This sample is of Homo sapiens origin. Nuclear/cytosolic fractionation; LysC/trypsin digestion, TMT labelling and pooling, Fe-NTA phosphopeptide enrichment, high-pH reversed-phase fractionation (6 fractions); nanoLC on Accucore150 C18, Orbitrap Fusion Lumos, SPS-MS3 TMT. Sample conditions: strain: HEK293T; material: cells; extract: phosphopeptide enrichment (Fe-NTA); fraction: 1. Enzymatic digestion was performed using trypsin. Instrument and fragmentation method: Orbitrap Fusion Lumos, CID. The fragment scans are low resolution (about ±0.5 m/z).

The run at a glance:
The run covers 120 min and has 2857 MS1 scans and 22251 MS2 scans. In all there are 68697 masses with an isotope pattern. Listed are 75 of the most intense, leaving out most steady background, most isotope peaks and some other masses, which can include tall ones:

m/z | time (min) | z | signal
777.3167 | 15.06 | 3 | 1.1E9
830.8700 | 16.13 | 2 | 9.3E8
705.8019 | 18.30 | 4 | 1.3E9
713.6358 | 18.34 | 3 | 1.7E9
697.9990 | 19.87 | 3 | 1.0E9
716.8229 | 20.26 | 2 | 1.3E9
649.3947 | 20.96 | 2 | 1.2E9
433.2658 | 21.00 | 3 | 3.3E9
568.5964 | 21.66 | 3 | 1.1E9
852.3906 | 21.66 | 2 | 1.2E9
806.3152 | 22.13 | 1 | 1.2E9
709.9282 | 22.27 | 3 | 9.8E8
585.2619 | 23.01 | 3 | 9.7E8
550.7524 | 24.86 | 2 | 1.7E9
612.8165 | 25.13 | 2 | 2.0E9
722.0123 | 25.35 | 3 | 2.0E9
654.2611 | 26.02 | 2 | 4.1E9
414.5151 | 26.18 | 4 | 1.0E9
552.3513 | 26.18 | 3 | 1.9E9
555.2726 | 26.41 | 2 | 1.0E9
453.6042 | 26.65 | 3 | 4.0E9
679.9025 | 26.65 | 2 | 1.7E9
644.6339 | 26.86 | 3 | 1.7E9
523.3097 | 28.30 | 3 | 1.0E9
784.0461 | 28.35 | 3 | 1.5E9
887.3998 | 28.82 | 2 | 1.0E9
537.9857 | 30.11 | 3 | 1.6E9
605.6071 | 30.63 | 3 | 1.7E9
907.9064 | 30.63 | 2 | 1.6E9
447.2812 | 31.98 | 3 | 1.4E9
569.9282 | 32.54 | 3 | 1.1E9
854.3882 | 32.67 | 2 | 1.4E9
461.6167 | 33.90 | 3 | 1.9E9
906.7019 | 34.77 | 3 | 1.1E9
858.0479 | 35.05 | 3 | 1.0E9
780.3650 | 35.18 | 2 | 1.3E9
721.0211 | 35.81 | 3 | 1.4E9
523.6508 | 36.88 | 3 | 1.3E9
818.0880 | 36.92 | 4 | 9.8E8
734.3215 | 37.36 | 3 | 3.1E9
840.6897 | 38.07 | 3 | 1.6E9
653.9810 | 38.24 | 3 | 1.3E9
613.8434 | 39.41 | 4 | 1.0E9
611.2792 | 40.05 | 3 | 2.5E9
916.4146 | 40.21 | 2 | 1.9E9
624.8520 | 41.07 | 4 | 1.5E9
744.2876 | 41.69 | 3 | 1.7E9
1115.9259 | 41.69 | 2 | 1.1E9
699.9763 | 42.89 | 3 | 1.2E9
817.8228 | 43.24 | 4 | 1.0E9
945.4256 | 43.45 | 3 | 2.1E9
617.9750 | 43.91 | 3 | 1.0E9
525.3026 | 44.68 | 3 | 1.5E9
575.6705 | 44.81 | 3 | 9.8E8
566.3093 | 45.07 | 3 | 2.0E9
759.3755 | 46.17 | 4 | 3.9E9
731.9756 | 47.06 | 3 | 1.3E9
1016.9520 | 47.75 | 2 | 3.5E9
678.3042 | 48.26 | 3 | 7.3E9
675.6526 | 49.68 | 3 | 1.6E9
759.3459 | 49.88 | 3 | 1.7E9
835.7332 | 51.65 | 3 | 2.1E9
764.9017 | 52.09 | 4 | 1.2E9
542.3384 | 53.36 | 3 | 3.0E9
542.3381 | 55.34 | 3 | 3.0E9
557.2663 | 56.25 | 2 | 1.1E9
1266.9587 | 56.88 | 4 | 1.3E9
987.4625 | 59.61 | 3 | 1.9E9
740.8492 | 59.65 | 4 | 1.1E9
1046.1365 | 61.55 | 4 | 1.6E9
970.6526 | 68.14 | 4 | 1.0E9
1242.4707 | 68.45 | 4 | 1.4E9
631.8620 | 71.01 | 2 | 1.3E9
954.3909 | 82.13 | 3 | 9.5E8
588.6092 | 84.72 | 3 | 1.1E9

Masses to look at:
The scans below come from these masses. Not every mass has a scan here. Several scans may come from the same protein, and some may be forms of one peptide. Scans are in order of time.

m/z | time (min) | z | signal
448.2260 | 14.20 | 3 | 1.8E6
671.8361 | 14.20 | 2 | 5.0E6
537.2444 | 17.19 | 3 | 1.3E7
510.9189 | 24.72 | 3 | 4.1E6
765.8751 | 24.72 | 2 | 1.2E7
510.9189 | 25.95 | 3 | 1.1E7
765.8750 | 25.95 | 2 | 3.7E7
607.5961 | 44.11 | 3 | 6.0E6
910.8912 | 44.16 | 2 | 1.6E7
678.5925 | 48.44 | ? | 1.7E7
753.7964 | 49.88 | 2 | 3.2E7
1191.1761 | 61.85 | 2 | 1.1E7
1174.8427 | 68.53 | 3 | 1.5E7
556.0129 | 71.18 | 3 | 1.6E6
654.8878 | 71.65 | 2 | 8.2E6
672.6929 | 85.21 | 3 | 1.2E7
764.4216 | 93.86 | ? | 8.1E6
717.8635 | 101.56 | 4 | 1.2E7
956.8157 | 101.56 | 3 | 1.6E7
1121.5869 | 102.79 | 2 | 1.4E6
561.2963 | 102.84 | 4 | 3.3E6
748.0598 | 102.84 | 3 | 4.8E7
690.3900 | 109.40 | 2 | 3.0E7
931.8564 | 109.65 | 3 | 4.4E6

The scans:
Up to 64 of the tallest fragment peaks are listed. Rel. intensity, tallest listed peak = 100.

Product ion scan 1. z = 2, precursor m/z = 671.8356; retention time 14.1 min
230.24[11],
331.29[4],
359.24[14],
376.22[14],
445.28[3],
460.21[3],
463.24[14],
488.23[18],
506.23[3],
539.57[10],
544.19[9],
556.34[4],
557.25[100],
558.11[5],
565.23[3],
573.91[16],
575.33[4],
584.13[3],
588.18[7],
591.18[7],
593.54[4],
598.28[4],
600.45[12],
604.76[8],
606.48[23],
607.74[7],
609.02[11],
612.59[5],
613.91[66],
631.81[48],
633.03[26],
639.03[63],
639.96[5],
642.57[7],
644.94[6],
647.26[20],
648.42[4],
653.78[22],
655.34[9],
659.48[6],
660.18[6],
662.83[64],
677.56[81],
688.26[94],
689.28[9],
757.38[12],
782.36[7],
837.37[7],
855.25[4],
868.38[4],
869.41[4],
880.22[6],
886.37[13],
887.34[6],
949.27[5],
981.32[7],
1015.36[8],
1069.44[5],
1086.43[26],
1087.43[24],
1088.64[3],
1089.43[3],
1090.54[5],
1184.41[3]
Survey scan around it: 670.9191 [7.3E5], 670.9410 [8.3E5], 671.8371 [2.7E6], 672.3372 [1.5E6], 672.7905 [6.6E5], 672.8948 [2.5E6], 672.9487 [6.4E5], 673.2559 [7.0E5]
Peaks accounted for:
* 331.29 = a1
* 359.24 = b1 or y1-NH3
* 376.22 = y1
* 445.28 = y2-H2O
* 460.21 = a2
* 463.24 = y2
* 488.23 = b2
* 557.25 = b3-H3PO4
* 558.11 = b3-H3PO4 13C
* 655.34 = b3
* 662.83 = p-H2O++
* 688.26 = y4
* 689.28 = y4 13C
* 757.38 = y5-H3PO4
* 782.36 = b5-H3PO4
* 837.37 = y5-H2O
* 869.41 = b6-H3PO4
* 880.22 = b5
* 886.37 = y6-H3PO4
* 887.34 = y6-H3PO4 13C
* 949.27 = b6-H2O
Candidate peptides:
* (tmt)-EES(ph)PQSK(tmt) [0.99]
Source protein: Protein 4.1 (EPB41, P11171)

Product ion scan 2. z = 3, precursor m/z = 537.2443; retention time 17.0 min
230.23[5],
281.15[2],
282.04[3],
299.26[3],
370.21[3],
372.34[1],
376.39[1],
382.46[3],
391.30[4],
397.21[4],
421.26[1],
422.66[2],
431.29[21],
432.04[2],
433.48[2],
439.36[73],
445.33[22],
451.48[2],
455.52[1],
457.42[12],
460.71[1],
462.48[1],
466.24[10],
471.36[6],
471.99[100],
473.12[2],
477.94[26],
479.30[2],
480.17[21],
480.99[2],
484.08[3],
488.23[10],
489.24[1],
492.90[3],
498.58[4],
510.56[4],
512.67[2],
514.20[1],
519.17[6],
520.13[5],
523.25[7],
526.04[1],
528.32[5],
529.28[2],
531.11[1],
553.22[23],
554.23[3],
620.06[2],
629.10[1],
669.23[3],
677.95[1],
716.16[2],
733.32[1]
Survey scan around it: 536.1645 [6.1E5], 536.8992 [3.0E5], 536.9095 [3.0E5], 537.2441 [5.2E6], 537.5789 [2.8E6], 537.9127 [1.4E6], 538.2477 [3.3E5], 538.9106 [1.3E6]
Peaks accounted for: none
Candidate peptides: no peptide assigned

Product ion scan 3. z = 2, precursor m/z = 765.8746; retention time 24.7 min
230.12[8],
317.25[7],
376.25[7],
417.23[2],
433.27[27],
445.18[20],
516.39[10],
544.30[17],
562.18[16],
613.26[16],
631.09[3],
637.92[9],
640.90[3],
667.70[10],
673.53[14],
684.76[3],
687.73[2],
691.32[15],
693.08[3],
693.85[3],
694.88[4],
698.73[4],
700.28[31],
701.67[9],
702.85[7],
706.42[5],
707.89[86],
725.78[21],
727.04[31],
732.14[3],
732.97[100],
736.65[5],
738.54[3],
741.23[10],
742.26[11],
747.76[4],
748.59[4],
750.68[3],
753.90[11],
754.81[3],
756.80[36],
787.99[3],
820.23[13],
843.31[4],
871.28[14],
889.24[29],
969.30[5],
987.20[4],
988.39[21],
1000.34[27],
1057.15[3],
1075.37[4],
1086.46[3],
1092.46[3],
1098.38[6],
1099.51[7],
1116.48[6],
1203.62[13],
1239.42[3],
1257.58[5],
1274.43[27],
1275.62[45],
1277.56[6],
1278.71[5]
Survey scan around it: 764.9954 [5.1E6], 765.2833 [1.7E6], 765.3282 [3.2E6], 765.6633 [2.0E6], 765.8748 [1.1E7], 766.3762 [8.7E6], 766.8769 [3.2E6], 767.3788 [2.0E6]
Peaks accounted for:
* 317.25 = b1
* 376.25 = y1
* 417.23 = a2
* 433.27 = y2
* 445.18 = b2
* 516.39 = a3
* 544.30 = b3
* 562.18 = y3
* 613.26 = b4-H3PO4
* 691.32 = y4
* 742.26 = b5-H3PO4
* 756.80 = p-H2O++
* 820.23 = y5
* 871.28 = b6-H3PO4
* 889.24 = y6-H3PO4
* 988.39 = y7-H3PO4
* 1000.34 = b7-H3PO4
* 1086.46 = y7
* 1098.38 = b7
* 1116.48 = y8-H3PO4
Candidate peptides:
* (tmt)-SQVS(ph)EEEGK(tmt) [0.99]
Source protein: Protein 4.1 (EPB41, P11171)

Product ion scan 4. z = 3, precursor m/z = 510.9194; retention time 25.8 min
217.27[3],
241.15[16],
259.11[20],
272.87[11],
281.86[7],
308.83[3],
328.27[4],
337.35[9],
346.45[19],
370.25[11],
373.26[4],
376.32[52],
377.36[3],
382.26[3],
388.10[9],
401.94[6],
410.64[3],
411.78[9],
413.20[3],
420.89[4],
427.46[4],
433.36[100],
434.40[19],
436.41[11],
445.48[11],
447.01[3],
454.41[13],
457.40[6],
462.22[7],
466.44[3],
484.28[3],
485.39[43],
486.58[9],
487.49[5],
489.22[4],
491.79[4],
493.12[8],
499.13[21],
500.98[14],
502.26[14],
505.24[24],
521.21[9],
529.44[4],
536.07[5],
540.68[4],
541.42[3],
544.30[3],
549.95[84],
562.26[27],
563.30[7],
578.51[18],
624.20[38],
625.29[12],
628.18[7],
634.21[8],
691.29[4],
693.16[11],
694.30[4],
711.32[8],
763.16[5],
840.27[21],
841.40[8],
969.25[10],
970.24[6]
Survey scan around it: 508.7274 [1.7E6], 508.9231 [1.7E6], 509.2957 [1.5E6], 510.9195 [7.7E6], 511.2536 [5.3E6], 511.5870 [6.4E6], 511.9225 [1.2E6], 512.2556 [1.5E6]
The same neutral mass as scan 3, in a different charge state. A modification may sit on another residue here, which would move the fragments between the two sites. Shared peaks include that scan's y1, y2, y3 and y4.
Peaks accounted for:
* 337.35 = y4-H2O++
* 346.45 = y4++
* 376.32 = y1
* 377.36 = y1 13C
* 410.64 = y5++
* 411.78 = b5-H2O++
* 433.36 = y2
* 434.40 = y2 13C
* 436.41 = b6-H3PO4++
* 454.41 = y6++
* 485.39 = b6++
* 500.98 = b7-H3PO4++
* 505.24 = p-H2O+++
* 529.44 = b8-H3PO4++
* 544.30 = y3-H2O
* 549.95 = b7++
* 562.26 = y3
* 563.30 = y3 13C
* 578.51 = b8++
* 624.20 = b3
* 625.29 = b3 13C
* 691.29 = y4
* 693.16 = b4-H2O
* 694.30 = b4-H2O 13C
* 711.32 = b4
* 840.27 = b5
* 841.40 = b5 13C
* 969.25 = b6
* 970.24 = b6 13C
Candidate peptides:
* (tmt)-S(ph)QVSEEEGK(tmt) [0.90]
* (tmt)-SQVS(ph)EEEGK(tmt) [0.05]
Too few site-determining ions to place the modification firmly.
Source protein: Protein 4.1 (EPB41, P11171)

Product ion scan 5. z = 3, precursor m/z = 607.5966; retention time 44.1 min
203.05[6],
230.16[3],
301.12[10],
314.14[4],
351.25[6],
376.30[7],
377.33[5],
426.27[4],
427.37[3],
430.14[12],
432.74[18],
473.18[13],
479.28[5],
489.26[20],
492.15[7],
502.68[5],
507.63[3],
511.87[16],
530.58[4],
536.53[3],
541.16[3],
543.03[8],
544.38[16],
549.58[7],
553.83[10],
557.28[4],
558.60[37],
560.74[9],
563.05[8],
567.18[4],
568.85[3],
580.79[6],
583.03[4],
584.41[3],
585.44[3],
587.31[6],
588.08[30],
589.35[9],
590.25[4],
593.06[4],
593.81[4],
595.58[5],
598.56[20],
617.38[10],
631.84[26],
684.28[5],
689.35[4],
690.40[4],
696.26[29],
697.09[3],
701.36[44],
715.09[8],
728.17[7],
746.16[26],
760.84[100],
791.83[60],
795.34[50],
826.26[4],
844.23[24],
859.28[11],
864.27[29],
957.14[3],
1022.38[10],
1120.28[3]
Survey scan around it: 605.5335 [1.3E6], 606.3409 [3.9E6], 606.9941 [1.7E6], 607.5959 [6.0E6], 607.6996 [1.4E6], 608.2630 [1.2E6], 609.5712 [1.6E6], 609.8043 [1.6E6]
Peaks accounted for:
* 203.05 = y2-H3PO4
* 301.12 = y2
* 430.14 = y3
* 432.74 = b5++
* 473.18 = b2
* 479.28 = y7++
* 489.26 = b6++
* 511.87 = y8-H3PO4++
* 541.16 = y4-H2O
* 544.38 = a3
* 553.83 = b7++
* 560.74 = y8++
* 617.38 = y5-H3PO4
* 631.84 = b8++
* 684.28 = b4-NH3
* 696.26 = b9++
* 701.36 = b4
* 715.09 = y5
* 746.16 = y6-H3PO4
* 760.84 = b10++
* 795.34 = b11-H3PO4++
* 826.26 = y6-H2O
* 844.23 = y6
* 859.28 = y7-H3PO4
* 864.27 = b5
* 1022.38 = y8-H3PO4
* 1120.28 = y8
Candidate peptides:
* (tmt)-ENVEYIEREES(ph)D [0.99]
Source protein: Isoform 2 of Zinc finger Ran-binding domain-containing protein 2 (ZRANB2, O95218-2) (or a close relative)

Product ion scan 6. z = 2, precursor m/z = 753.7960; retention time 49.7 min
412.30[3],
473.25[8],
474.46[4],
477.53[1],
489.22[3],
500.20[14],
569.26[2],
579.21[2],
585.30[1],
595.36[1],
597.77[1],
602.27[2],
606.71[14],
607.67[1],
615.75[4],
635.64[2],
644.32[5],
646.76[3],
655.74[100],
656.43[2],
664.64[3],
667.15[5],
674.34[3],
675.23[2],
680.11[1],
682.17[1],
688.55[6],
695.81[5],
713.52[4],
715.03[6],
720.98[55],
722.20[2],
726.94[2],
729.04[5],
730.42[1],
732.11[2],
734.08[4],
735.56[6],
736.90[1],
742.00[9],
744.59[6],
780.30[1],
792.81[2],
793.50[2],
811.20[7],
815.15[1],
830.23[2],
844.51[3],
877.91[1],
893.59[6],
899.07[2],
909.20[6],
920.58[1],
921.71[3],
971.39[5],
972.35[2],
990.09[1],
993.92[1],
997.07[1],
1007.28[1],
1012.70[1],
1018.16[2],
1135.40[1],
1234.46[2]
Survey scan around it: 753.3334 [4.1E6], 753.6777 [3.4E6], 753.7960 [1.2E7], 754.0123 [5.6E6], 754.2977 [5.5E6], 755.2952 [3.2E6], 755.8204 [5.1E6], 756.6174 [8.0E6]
Peaks accounted for:
* 412.30 = b2-H3PO4
* 500.20 = y4
* 569.26 = y5-H3PO4
* 579.21 = b3-H3PO4
* 667.15 = y5
* 742.00 = b4-H3PO4
* 909.20 = b5-H3PO4
* 1234.46 = b8-H3PO4
Candidate peptides:
* (tmt)-S(ph)LS(ph)YS(ph)PVER [0.90]
Source protein: Serine/arginine repetitive matrix protein 2 (SRRM2, Q9UQ35)

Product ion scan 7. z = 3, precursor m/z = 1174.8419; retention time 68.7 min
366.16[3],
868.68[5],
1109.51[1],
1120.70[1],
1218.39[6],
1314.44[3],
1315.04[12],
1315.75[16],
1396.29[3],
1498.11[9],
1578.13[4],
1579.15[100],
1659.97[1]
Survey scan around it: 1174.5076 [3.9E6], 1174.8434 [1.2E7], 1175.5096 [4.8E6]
Peaks accounted for: none
Candidate peptides: none found

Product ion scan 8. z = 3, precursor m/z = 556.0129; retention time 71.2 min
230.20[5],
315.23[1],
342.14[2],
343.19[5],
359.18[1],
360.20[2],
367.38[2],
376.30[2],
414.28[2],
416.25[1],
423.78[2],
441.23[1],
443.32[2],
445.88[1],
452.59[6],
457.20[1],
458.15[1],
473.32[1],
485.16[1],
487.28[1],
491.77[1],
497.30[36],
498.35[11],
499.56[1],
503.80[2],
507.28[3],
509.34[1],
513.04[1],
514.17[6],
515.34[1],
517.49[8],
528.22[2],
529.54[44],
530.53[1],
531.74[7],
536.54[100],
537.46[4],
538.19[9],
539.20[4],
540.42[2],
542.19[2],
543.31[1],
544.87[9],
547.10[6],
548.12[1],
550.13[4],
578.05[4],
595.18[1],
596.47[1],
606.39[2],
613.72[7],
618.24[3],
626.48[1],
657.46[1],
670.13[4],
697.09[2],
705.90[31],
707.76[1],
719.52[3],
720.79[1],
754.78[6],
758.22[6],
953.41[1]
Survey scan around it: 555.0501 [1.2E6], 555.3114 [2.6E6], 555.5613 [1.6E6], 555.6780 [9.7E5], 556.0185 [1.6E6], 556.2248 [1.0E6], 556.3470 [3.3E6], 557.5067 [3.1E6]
Peaks accounted for:
* 343.19 = b1
* 376.30 = y1
* 452.59 = y4++
* 497.30 = b3-H3PO4
* 498.35 = b3-H3PO4 13C
* 536.54 = y6++
* 550.13 = p-H2O+++
* 578.05 = y7-H3PO4++
* 613.72 = y8-H3PO4++
Candidate peptides:
* (tmt)-LAT(ph)PAGLK(tmt)K(tmt) [0.99]
Source protein: DNA polymerase delta subunit 3 (POLD3, Q15054)

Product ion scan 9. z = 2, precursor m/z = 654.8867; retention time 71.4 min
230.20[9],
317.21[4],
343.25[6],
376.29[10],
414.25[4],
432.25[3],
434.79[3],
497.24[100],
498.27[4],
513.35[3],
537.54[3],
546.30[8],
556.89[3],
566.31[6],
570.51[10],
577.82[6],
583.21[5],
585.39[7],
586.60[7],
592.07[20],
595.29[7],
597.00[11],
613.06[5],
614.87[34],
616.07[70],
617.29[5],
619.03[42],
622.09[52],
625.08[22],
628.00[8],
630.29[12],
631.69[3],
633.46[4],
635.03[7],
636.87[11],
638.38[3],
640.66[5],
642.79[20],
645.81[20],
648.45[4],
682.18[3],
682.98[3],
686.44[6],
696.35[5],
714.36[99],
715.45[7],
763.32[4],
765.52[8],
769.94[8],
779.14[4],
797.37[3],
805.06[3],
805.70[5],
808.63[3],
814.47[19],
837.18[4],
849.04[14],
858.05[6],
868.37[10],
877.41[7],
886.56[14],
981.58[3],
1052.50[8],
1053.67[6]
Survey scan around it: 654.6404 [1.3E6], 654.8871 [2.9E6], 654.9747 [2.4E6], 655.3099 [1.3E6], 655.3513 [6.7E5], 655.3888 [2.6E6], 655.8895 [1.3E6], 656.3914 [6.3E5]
Peaks accounted for:
* 343.25 = b1
* 376.29 = y1
* 414.25 = b2
* 497.24 = b3-H3PO4
* 498.27 = b3-H3PO4 13C
* 546.30 = y3
* 595.29 = b3
* 645.81 = p-H2O++
* 714.36 = y5
* 715.45 = y5 13C
* 763.32 = b5
* 797.37 = y6-H3PO4
* 868.37 = y7-H3PO4
* 877.41 = y6-H2O
Candidate peptides:
* (tmt)-LAT(ph)PAGLK(tmt) [0.99]
Source protein: DNA polymerase delta subunit 3 (POLD3, Q15054)

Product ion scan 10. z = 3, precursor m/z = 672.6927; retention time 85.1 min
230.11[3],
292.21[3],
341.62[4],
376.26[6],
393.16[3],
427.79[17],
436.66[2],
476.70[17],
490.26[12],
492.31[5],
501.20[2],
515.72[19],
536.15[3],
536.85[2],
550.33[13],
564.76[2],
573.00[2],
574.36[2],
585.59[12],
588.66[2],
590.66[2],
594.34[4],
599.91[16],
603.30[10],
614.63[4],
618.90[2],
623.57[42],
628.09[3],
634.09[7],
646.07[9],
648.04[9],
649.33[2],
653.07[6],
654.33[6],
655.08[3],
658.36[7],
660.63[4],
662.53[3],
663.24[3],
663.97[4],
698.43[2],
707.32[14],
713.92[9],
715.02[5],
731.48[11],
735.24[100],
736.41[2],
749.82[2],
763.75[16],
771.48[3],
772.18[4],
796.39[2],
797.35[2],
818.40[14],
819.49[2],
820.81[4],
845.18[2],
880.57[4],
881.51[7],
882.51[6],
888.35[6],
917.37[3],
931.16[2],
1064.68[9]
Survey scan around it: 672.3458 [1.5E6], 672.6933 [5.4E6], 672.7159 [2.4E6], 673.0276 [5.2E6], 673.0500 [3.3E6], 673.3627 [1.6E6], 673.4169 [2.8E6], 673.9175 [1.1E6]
Peaks accounted for:
* 292.21 = b3-H3PO4++
* 376.26 = y1
* 427.79 = b6-H3PO4++
* 476.70 = b6++
* 490.26 = y2
* 501.20 = b7-H3PO4++
* 550.33 = b7++
* 594.34 = b9-H3PO4++
* 599.91 = b8++
* 603.30 = y3
* 658.36 = b11-H3PO4++
* 707.32 = b11++
* 731.48 = y5
* 763.75 = b12++
* 772.18 = b13-H3PO4++
* 818.40 = y6
* 819.49 = y6 13C
* 820.81 = b13++
* 1064.68 = y8
Candidate peptides:
* (tmt)-RQS(ph)VGDFVSGALNK(tmt) [0.99]
Source protein: Rho GTPase-activating protein 11A (ARHGAP11A, Q6P4F7)

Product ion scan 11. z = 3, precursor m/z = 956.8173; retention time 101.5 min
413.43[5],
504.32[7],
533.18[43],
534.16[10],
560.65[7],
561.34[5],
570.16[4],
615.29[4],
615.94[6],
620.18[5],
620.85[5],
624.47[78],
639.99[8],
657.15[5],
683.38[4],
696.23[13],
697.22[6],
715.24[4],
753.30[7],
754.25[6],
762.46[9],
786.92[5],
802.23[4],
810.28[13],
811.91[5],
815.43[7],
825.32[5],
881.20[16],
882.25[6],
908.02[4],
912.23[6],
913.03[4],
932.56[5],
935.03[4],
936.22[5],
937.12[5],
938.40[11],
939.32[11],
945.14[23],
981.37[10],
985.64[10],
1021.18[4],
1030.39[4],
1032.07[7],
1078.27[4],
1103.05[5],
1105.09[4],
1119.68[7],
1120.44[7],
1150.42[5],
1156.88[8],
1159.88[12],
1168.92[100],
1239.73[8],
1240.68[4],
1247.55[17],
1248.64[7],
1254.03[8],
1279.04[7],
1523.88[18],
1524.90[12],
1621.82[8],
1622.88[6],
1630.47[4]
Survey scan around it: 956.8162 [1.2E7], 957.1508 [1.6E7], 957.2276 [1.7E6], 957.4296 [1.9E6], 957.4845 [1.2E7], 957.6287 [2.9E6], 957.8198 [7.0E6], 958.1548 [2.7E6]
Peaks accounted for:
* 533.18 = y5
* 534.16 = y5 13C
* 624.47 = y12++
* 683.38 = b5
* 696.23 = y6
* 697.22 = y6 13C
* 762.46 = b15-H3PO4++
* 786.92 = y15++
* 810.28 = y7
* 815.43 = y16++
* 825.32 = b7
* 881.20 = y8
* 882.25 = y8 13C
* 938.40 = b8
* 981.37 = b20-H3PO4++
* 985.64 = b19-H2O++
* 1119.68 = b22-H3PO4++
* 1150.42 = y11
* 1159.88 = b22-H2O++ or b22-NH3++
* 1168.92 = b22++
* 1239.73 = b11
* 1240.68 = b11 13C
* 1247.55 = y12
* 1248.64 = y12 13C
* 1523.88 = b15-H3PO4
* 1524.90 = b15-H3PO4 13C
* 1621.82 = b15
* 1622.88 = b15 13C
Candidate peptides:
* (tmt)-TPAALAALSLTGS(ph)GTPPTAANYPSSSR [0.40]
* (tmt)-TPAALAALS(ph)LTGSGTPPTAANYPSSSR [0.35]
* (tmt)-TPAALAALSLTGSGT(ph)PPTAANYPSSSR [0.20]
Too few site-determining ions to place the modification firmly.
Source protein: Serine/arginine repetitive matrix protein 2 (SRRM2, Q9UQ35)

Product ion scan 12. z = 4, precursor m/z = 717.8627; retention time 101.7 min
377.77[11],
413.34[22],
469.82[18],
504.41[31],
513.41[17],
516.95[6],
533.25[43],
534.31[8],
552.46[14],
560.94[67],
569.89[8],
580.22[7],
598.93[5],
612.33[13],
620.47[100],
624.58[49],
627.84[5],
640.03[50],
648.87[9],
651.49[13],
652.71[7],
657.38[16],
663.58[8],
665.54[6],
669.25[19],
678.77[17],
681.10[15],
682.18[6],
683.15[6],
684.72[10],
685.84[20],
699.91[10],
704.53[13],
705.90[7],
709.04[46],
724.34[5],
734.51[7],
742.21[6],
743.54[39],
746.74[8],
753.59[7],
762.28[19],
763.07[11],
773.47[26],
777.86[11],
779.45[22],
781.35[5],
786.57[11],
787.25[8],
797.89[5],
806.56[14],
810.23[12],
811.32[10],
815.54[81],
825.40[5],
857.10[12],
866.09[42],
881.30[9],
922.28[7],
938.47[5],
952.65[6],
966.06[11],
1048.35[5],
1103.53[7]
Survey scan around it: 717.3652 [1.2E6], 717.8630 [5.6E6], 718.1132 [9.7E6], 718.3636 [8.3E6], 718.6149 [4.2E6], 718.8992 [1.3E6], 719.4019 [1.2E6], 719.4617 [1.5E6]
Peaks accounted for:
* 533.25 = y5
* 534.31 = y5 13C
* 620.47 = b11++
* 624.58 = y12++
* 743.54 = y14++
* 787.25 = y15++
* 810.23 = y7
* 815.54 = y16++
* 825.40 = b7
* 866.09 = y17++
* 881.30 = y8
* 938.47 = b8
* 966.06 = y19++
Candidate peptides:
* (tmt)-TPAALAALSLTGSGT(ph)PPTAANYPSSSR [0.45]
* (tmt)-TPAALAALSLTGS(ph)GTPPTAANYPSSSR [0.30]
* (tmt)-TPAALAALS(ph)LTGSGTPPTAANYPSSSR [0.15]
Too few site-determining ions to place the modification firmly.
Source protein: Serine/arginine repetitive matrix protein 2 (SRRM2, Q9UQ35)

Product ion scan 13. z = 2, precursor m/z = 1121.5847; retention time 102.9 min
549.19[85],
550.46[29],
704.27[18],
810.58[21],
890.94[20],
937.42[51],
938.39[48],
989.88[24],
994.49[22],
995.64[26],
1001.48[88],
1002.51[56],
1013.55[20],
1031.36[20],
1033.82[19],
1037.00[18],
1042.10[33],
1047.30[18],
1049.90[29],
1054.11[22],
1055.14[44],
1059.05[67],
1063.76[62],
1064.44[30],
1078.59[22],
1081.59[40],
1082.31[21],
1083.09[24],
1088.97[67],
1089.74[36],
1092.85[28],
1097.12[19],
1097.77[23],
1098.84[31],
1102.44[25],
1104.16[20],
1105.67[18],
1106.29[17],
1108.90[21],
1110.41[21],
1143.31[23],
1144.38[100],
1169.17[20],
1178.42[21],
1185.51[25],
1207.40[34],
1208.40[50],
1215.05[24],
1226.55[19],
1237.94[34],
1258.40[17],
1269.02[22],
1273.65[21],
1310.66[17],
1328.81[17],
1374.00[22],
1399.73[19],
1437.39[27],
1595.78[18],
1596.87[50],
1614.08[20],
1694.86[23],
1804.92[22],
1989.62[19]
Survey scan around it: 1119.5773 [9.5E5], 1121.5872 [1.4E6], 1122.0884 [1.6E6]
Peaks accounted for:
* 549.19 = b3
* 704.27 = y4
* 937.42 = b6
* 1001.48 = y7
* 1002.51 = y7 13C
* 1143.31 = b8-H3PO4
* 1595.78 = y12-H3PO4
Candidate peptides:
* (tmt)-FGDFLQHS(ph)PSILQSK(tmt) [0.85]
Source protein: Kinesin-like protein KIF20B (KIF20B, Q96Q89)

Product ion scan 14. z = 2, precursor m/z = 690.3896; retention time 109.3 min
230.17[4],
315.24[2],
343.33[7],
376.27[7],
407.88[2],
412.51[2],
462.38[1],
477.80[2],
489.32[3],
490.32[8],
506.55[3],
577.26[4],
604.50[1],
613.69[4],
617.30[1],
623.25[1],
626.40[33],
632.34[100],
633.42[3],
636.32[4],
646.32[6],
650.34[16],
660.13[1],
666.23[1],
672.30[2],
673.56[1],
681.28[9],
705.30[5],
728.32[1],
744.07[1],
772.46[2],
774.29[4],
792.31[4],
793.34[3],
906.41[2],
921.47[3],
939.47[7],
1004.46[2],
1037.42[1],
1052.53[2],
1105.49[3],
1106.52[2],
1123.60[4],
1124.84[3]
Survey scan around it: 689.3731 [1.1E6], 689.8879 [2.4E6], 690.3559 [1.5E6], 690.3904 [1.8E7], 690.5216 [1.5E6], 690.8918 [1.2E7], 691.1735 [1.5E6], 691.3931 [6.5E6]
Peaks accounted for:
* 315.24 = a1
* 343.33 = b1
* 376.27 = y1
* 489.32 = y2
* 490.32 = b2
* 577.26 = b3
* 636.32 = y3
* 646.32 = b4-H3PO4
* 681.28 = p-H2O++
* 705.30 = y4-H3PO4
* 792.31 = y5-H3PO4
* 906.41 = b6-H3PO4
* 939.47 = y6-H3PO4
* 1004.46 = b6
Candidate peptides:
* (tmt)-LFSS(ph)FLK(tmt) [0.98]
Source protein: Protein 4.1 (EPB41, P11171)

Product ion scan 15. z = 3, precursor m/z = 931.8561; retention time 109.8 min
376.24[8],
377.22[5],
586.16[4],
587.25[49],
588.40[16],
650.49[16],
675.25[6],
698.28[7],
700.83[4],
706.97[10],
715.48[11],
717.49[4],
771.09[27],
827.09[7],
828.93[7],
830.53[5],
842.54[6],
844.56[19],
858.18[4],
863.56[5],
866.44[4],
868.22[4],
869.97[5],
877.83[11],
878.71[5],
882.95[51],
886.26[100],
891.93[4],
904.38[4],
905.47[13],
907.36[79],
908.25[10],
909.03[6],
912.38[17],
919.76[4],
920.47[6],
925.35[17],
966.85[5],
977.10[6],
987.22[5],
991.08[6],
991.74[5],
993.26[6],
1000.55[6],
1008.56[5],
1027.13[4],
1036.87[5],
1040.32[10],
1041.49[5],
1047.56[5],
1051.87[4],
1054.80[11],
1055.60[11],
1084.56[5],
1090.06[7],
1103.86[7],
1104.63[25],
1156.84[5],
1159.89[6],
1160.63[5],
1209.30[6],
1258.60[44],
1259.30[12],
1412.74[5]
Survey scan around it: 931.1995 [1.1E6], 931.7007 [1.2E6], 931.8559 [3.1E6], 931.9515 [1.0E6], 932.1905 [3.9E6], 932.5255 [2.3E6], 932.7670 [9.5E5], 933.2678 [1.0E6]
Peaks accounted for:
* 376.24 = y1
* 587.25 = y3
* 588.40 = y3 13C
* 650.49 = b7++
* 706.97 = b8++
* 715.48 = y4
* 771.09 = b9++
* 844.56 = b10++
* 886.26 = b11-H3PO4++
* 907.36 = y6-H2O
* 908.25 = y6-H2O 13C
* 925.35 = y6
* 991.08 = b13-H3PO4++
* 1008.56 = y7-H3PO4
* 1040.32 = b13++
* 1055.60 = b14-H3PO4++
* 1209.30 = y16++
* 1412.74 = b8
Candidate peptides:
* (tmt)-FPK(tmt)PELEIQFT(ph)PLQPNK(tmt) [0.99]
Source protein: Kinesin-like protein KIF20B (KIF20B, Q96Q89)

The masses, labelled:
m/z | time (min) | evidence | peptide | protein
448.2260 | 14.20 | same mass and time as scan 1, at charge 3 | (tmt)-EES(ph)PQSK(tmt) | EPB41
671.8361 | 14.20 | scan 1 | (tmt)-EES(ph)PQSK(tmt) | EPB41
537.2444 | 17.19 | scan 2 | not assigned | -
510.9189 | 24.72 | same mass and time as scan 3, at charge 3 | (tmt)-SQVS(ph)EEEGK(tmt) | EPB41
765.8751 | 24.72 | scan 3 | (tmt)-SQVS(ph)EEEGK(tmt) | EPB41
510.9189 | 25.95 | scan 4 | (tmt)-S(ph)QVSEEEGK(tmt) (site uncertain) | EPB41
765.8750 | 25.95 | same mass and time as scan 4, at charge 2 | (tmt)-S(ph)QVSEEEGK(tmt) (site uncertain) | EPB41
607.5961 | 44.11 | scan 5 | (tmt)-ENVEYIEREES(ph)D | ZRANB2 (or a close relative)
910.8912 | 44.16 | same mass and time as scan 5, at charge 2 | (tmt)-ENVEYIEREES(ph)D | ZRANB2 (or a close relative)
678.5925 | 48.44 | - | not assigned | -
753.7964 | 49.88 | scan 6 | (tmt)-S(ph)LS(ph)YS(ph)PVER | SRRM2
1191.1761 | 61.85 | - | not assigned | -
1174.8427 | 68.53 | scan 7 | not assigned | -
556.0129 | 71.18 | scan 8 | (tmt)-LAT(ph)PAGLK(tmt)K(tmt) | POLD3
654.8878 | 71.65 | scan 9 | (tmt)-LAT(ph)PAGLK(tmt) | POLD3
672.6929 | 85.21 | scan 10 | (tmt)-RQS(ph)VGDFVSGALNK(tmt) | ARHGAP11A
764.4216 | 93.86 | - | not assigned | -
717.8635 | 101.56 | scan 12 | (tmt)-TPAALAALSLTGSGT(ph)PPTAANYPSSSR (site uncertain) | SRRM2
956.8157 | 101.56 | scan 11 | (tmt)-TPAALAALSLTGS(ph)GTPPTAANYPSSSR (site uncertain) | SRRM2
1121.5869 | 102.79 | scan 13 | (tmt)-FGDFLQHS(ph)PSILQSK(tmt) | KIF20B
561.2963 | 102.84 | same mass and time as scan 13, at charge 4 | (tmt)-FGDFLQHS(ph)PSILQSK(tmt) | KIF20B
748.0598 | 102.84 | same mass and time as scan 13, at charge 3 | (tmt)-FGDFLQHS(ph)PSILQSK(tmt) | KIF20B
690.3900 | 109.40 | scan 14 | (tmt)-LFSS(ph)FLK(tmt) | EPB41
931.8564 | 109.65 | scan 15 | (tmt)-FPK(tmt)PELEIQFT(ph)PLQPNK(tmt) | KIF20B

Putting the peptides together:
- Scans 1, 3, 4 and 14: 3 peptides of Protein 4.1 (EPB41, P11171). These scans cover residues 82-88, 92-100 and 186-192 of its 864 residues.
- Scans 6, 11 and 12: 2 peptides of Serine/arginine repetitive matrix protein 2 (SRRM2, Q9UQ35). These scans cover residues 2302-2328 and 2690-2698 of its 2752 residues.
- Scans 8 and 9: 2 peptides of DNA polymerase delta subunit 3 (POLD3, Q15054). These scans cover residues 275-283 of its 466 residues.
- Scans 13 and 15: 2 peptides of Kinesin-like protein KIF20B (KIF20B, Q96Q89). These scans cover residues 1618-1634 and 1733-1747 of its 1820 residues.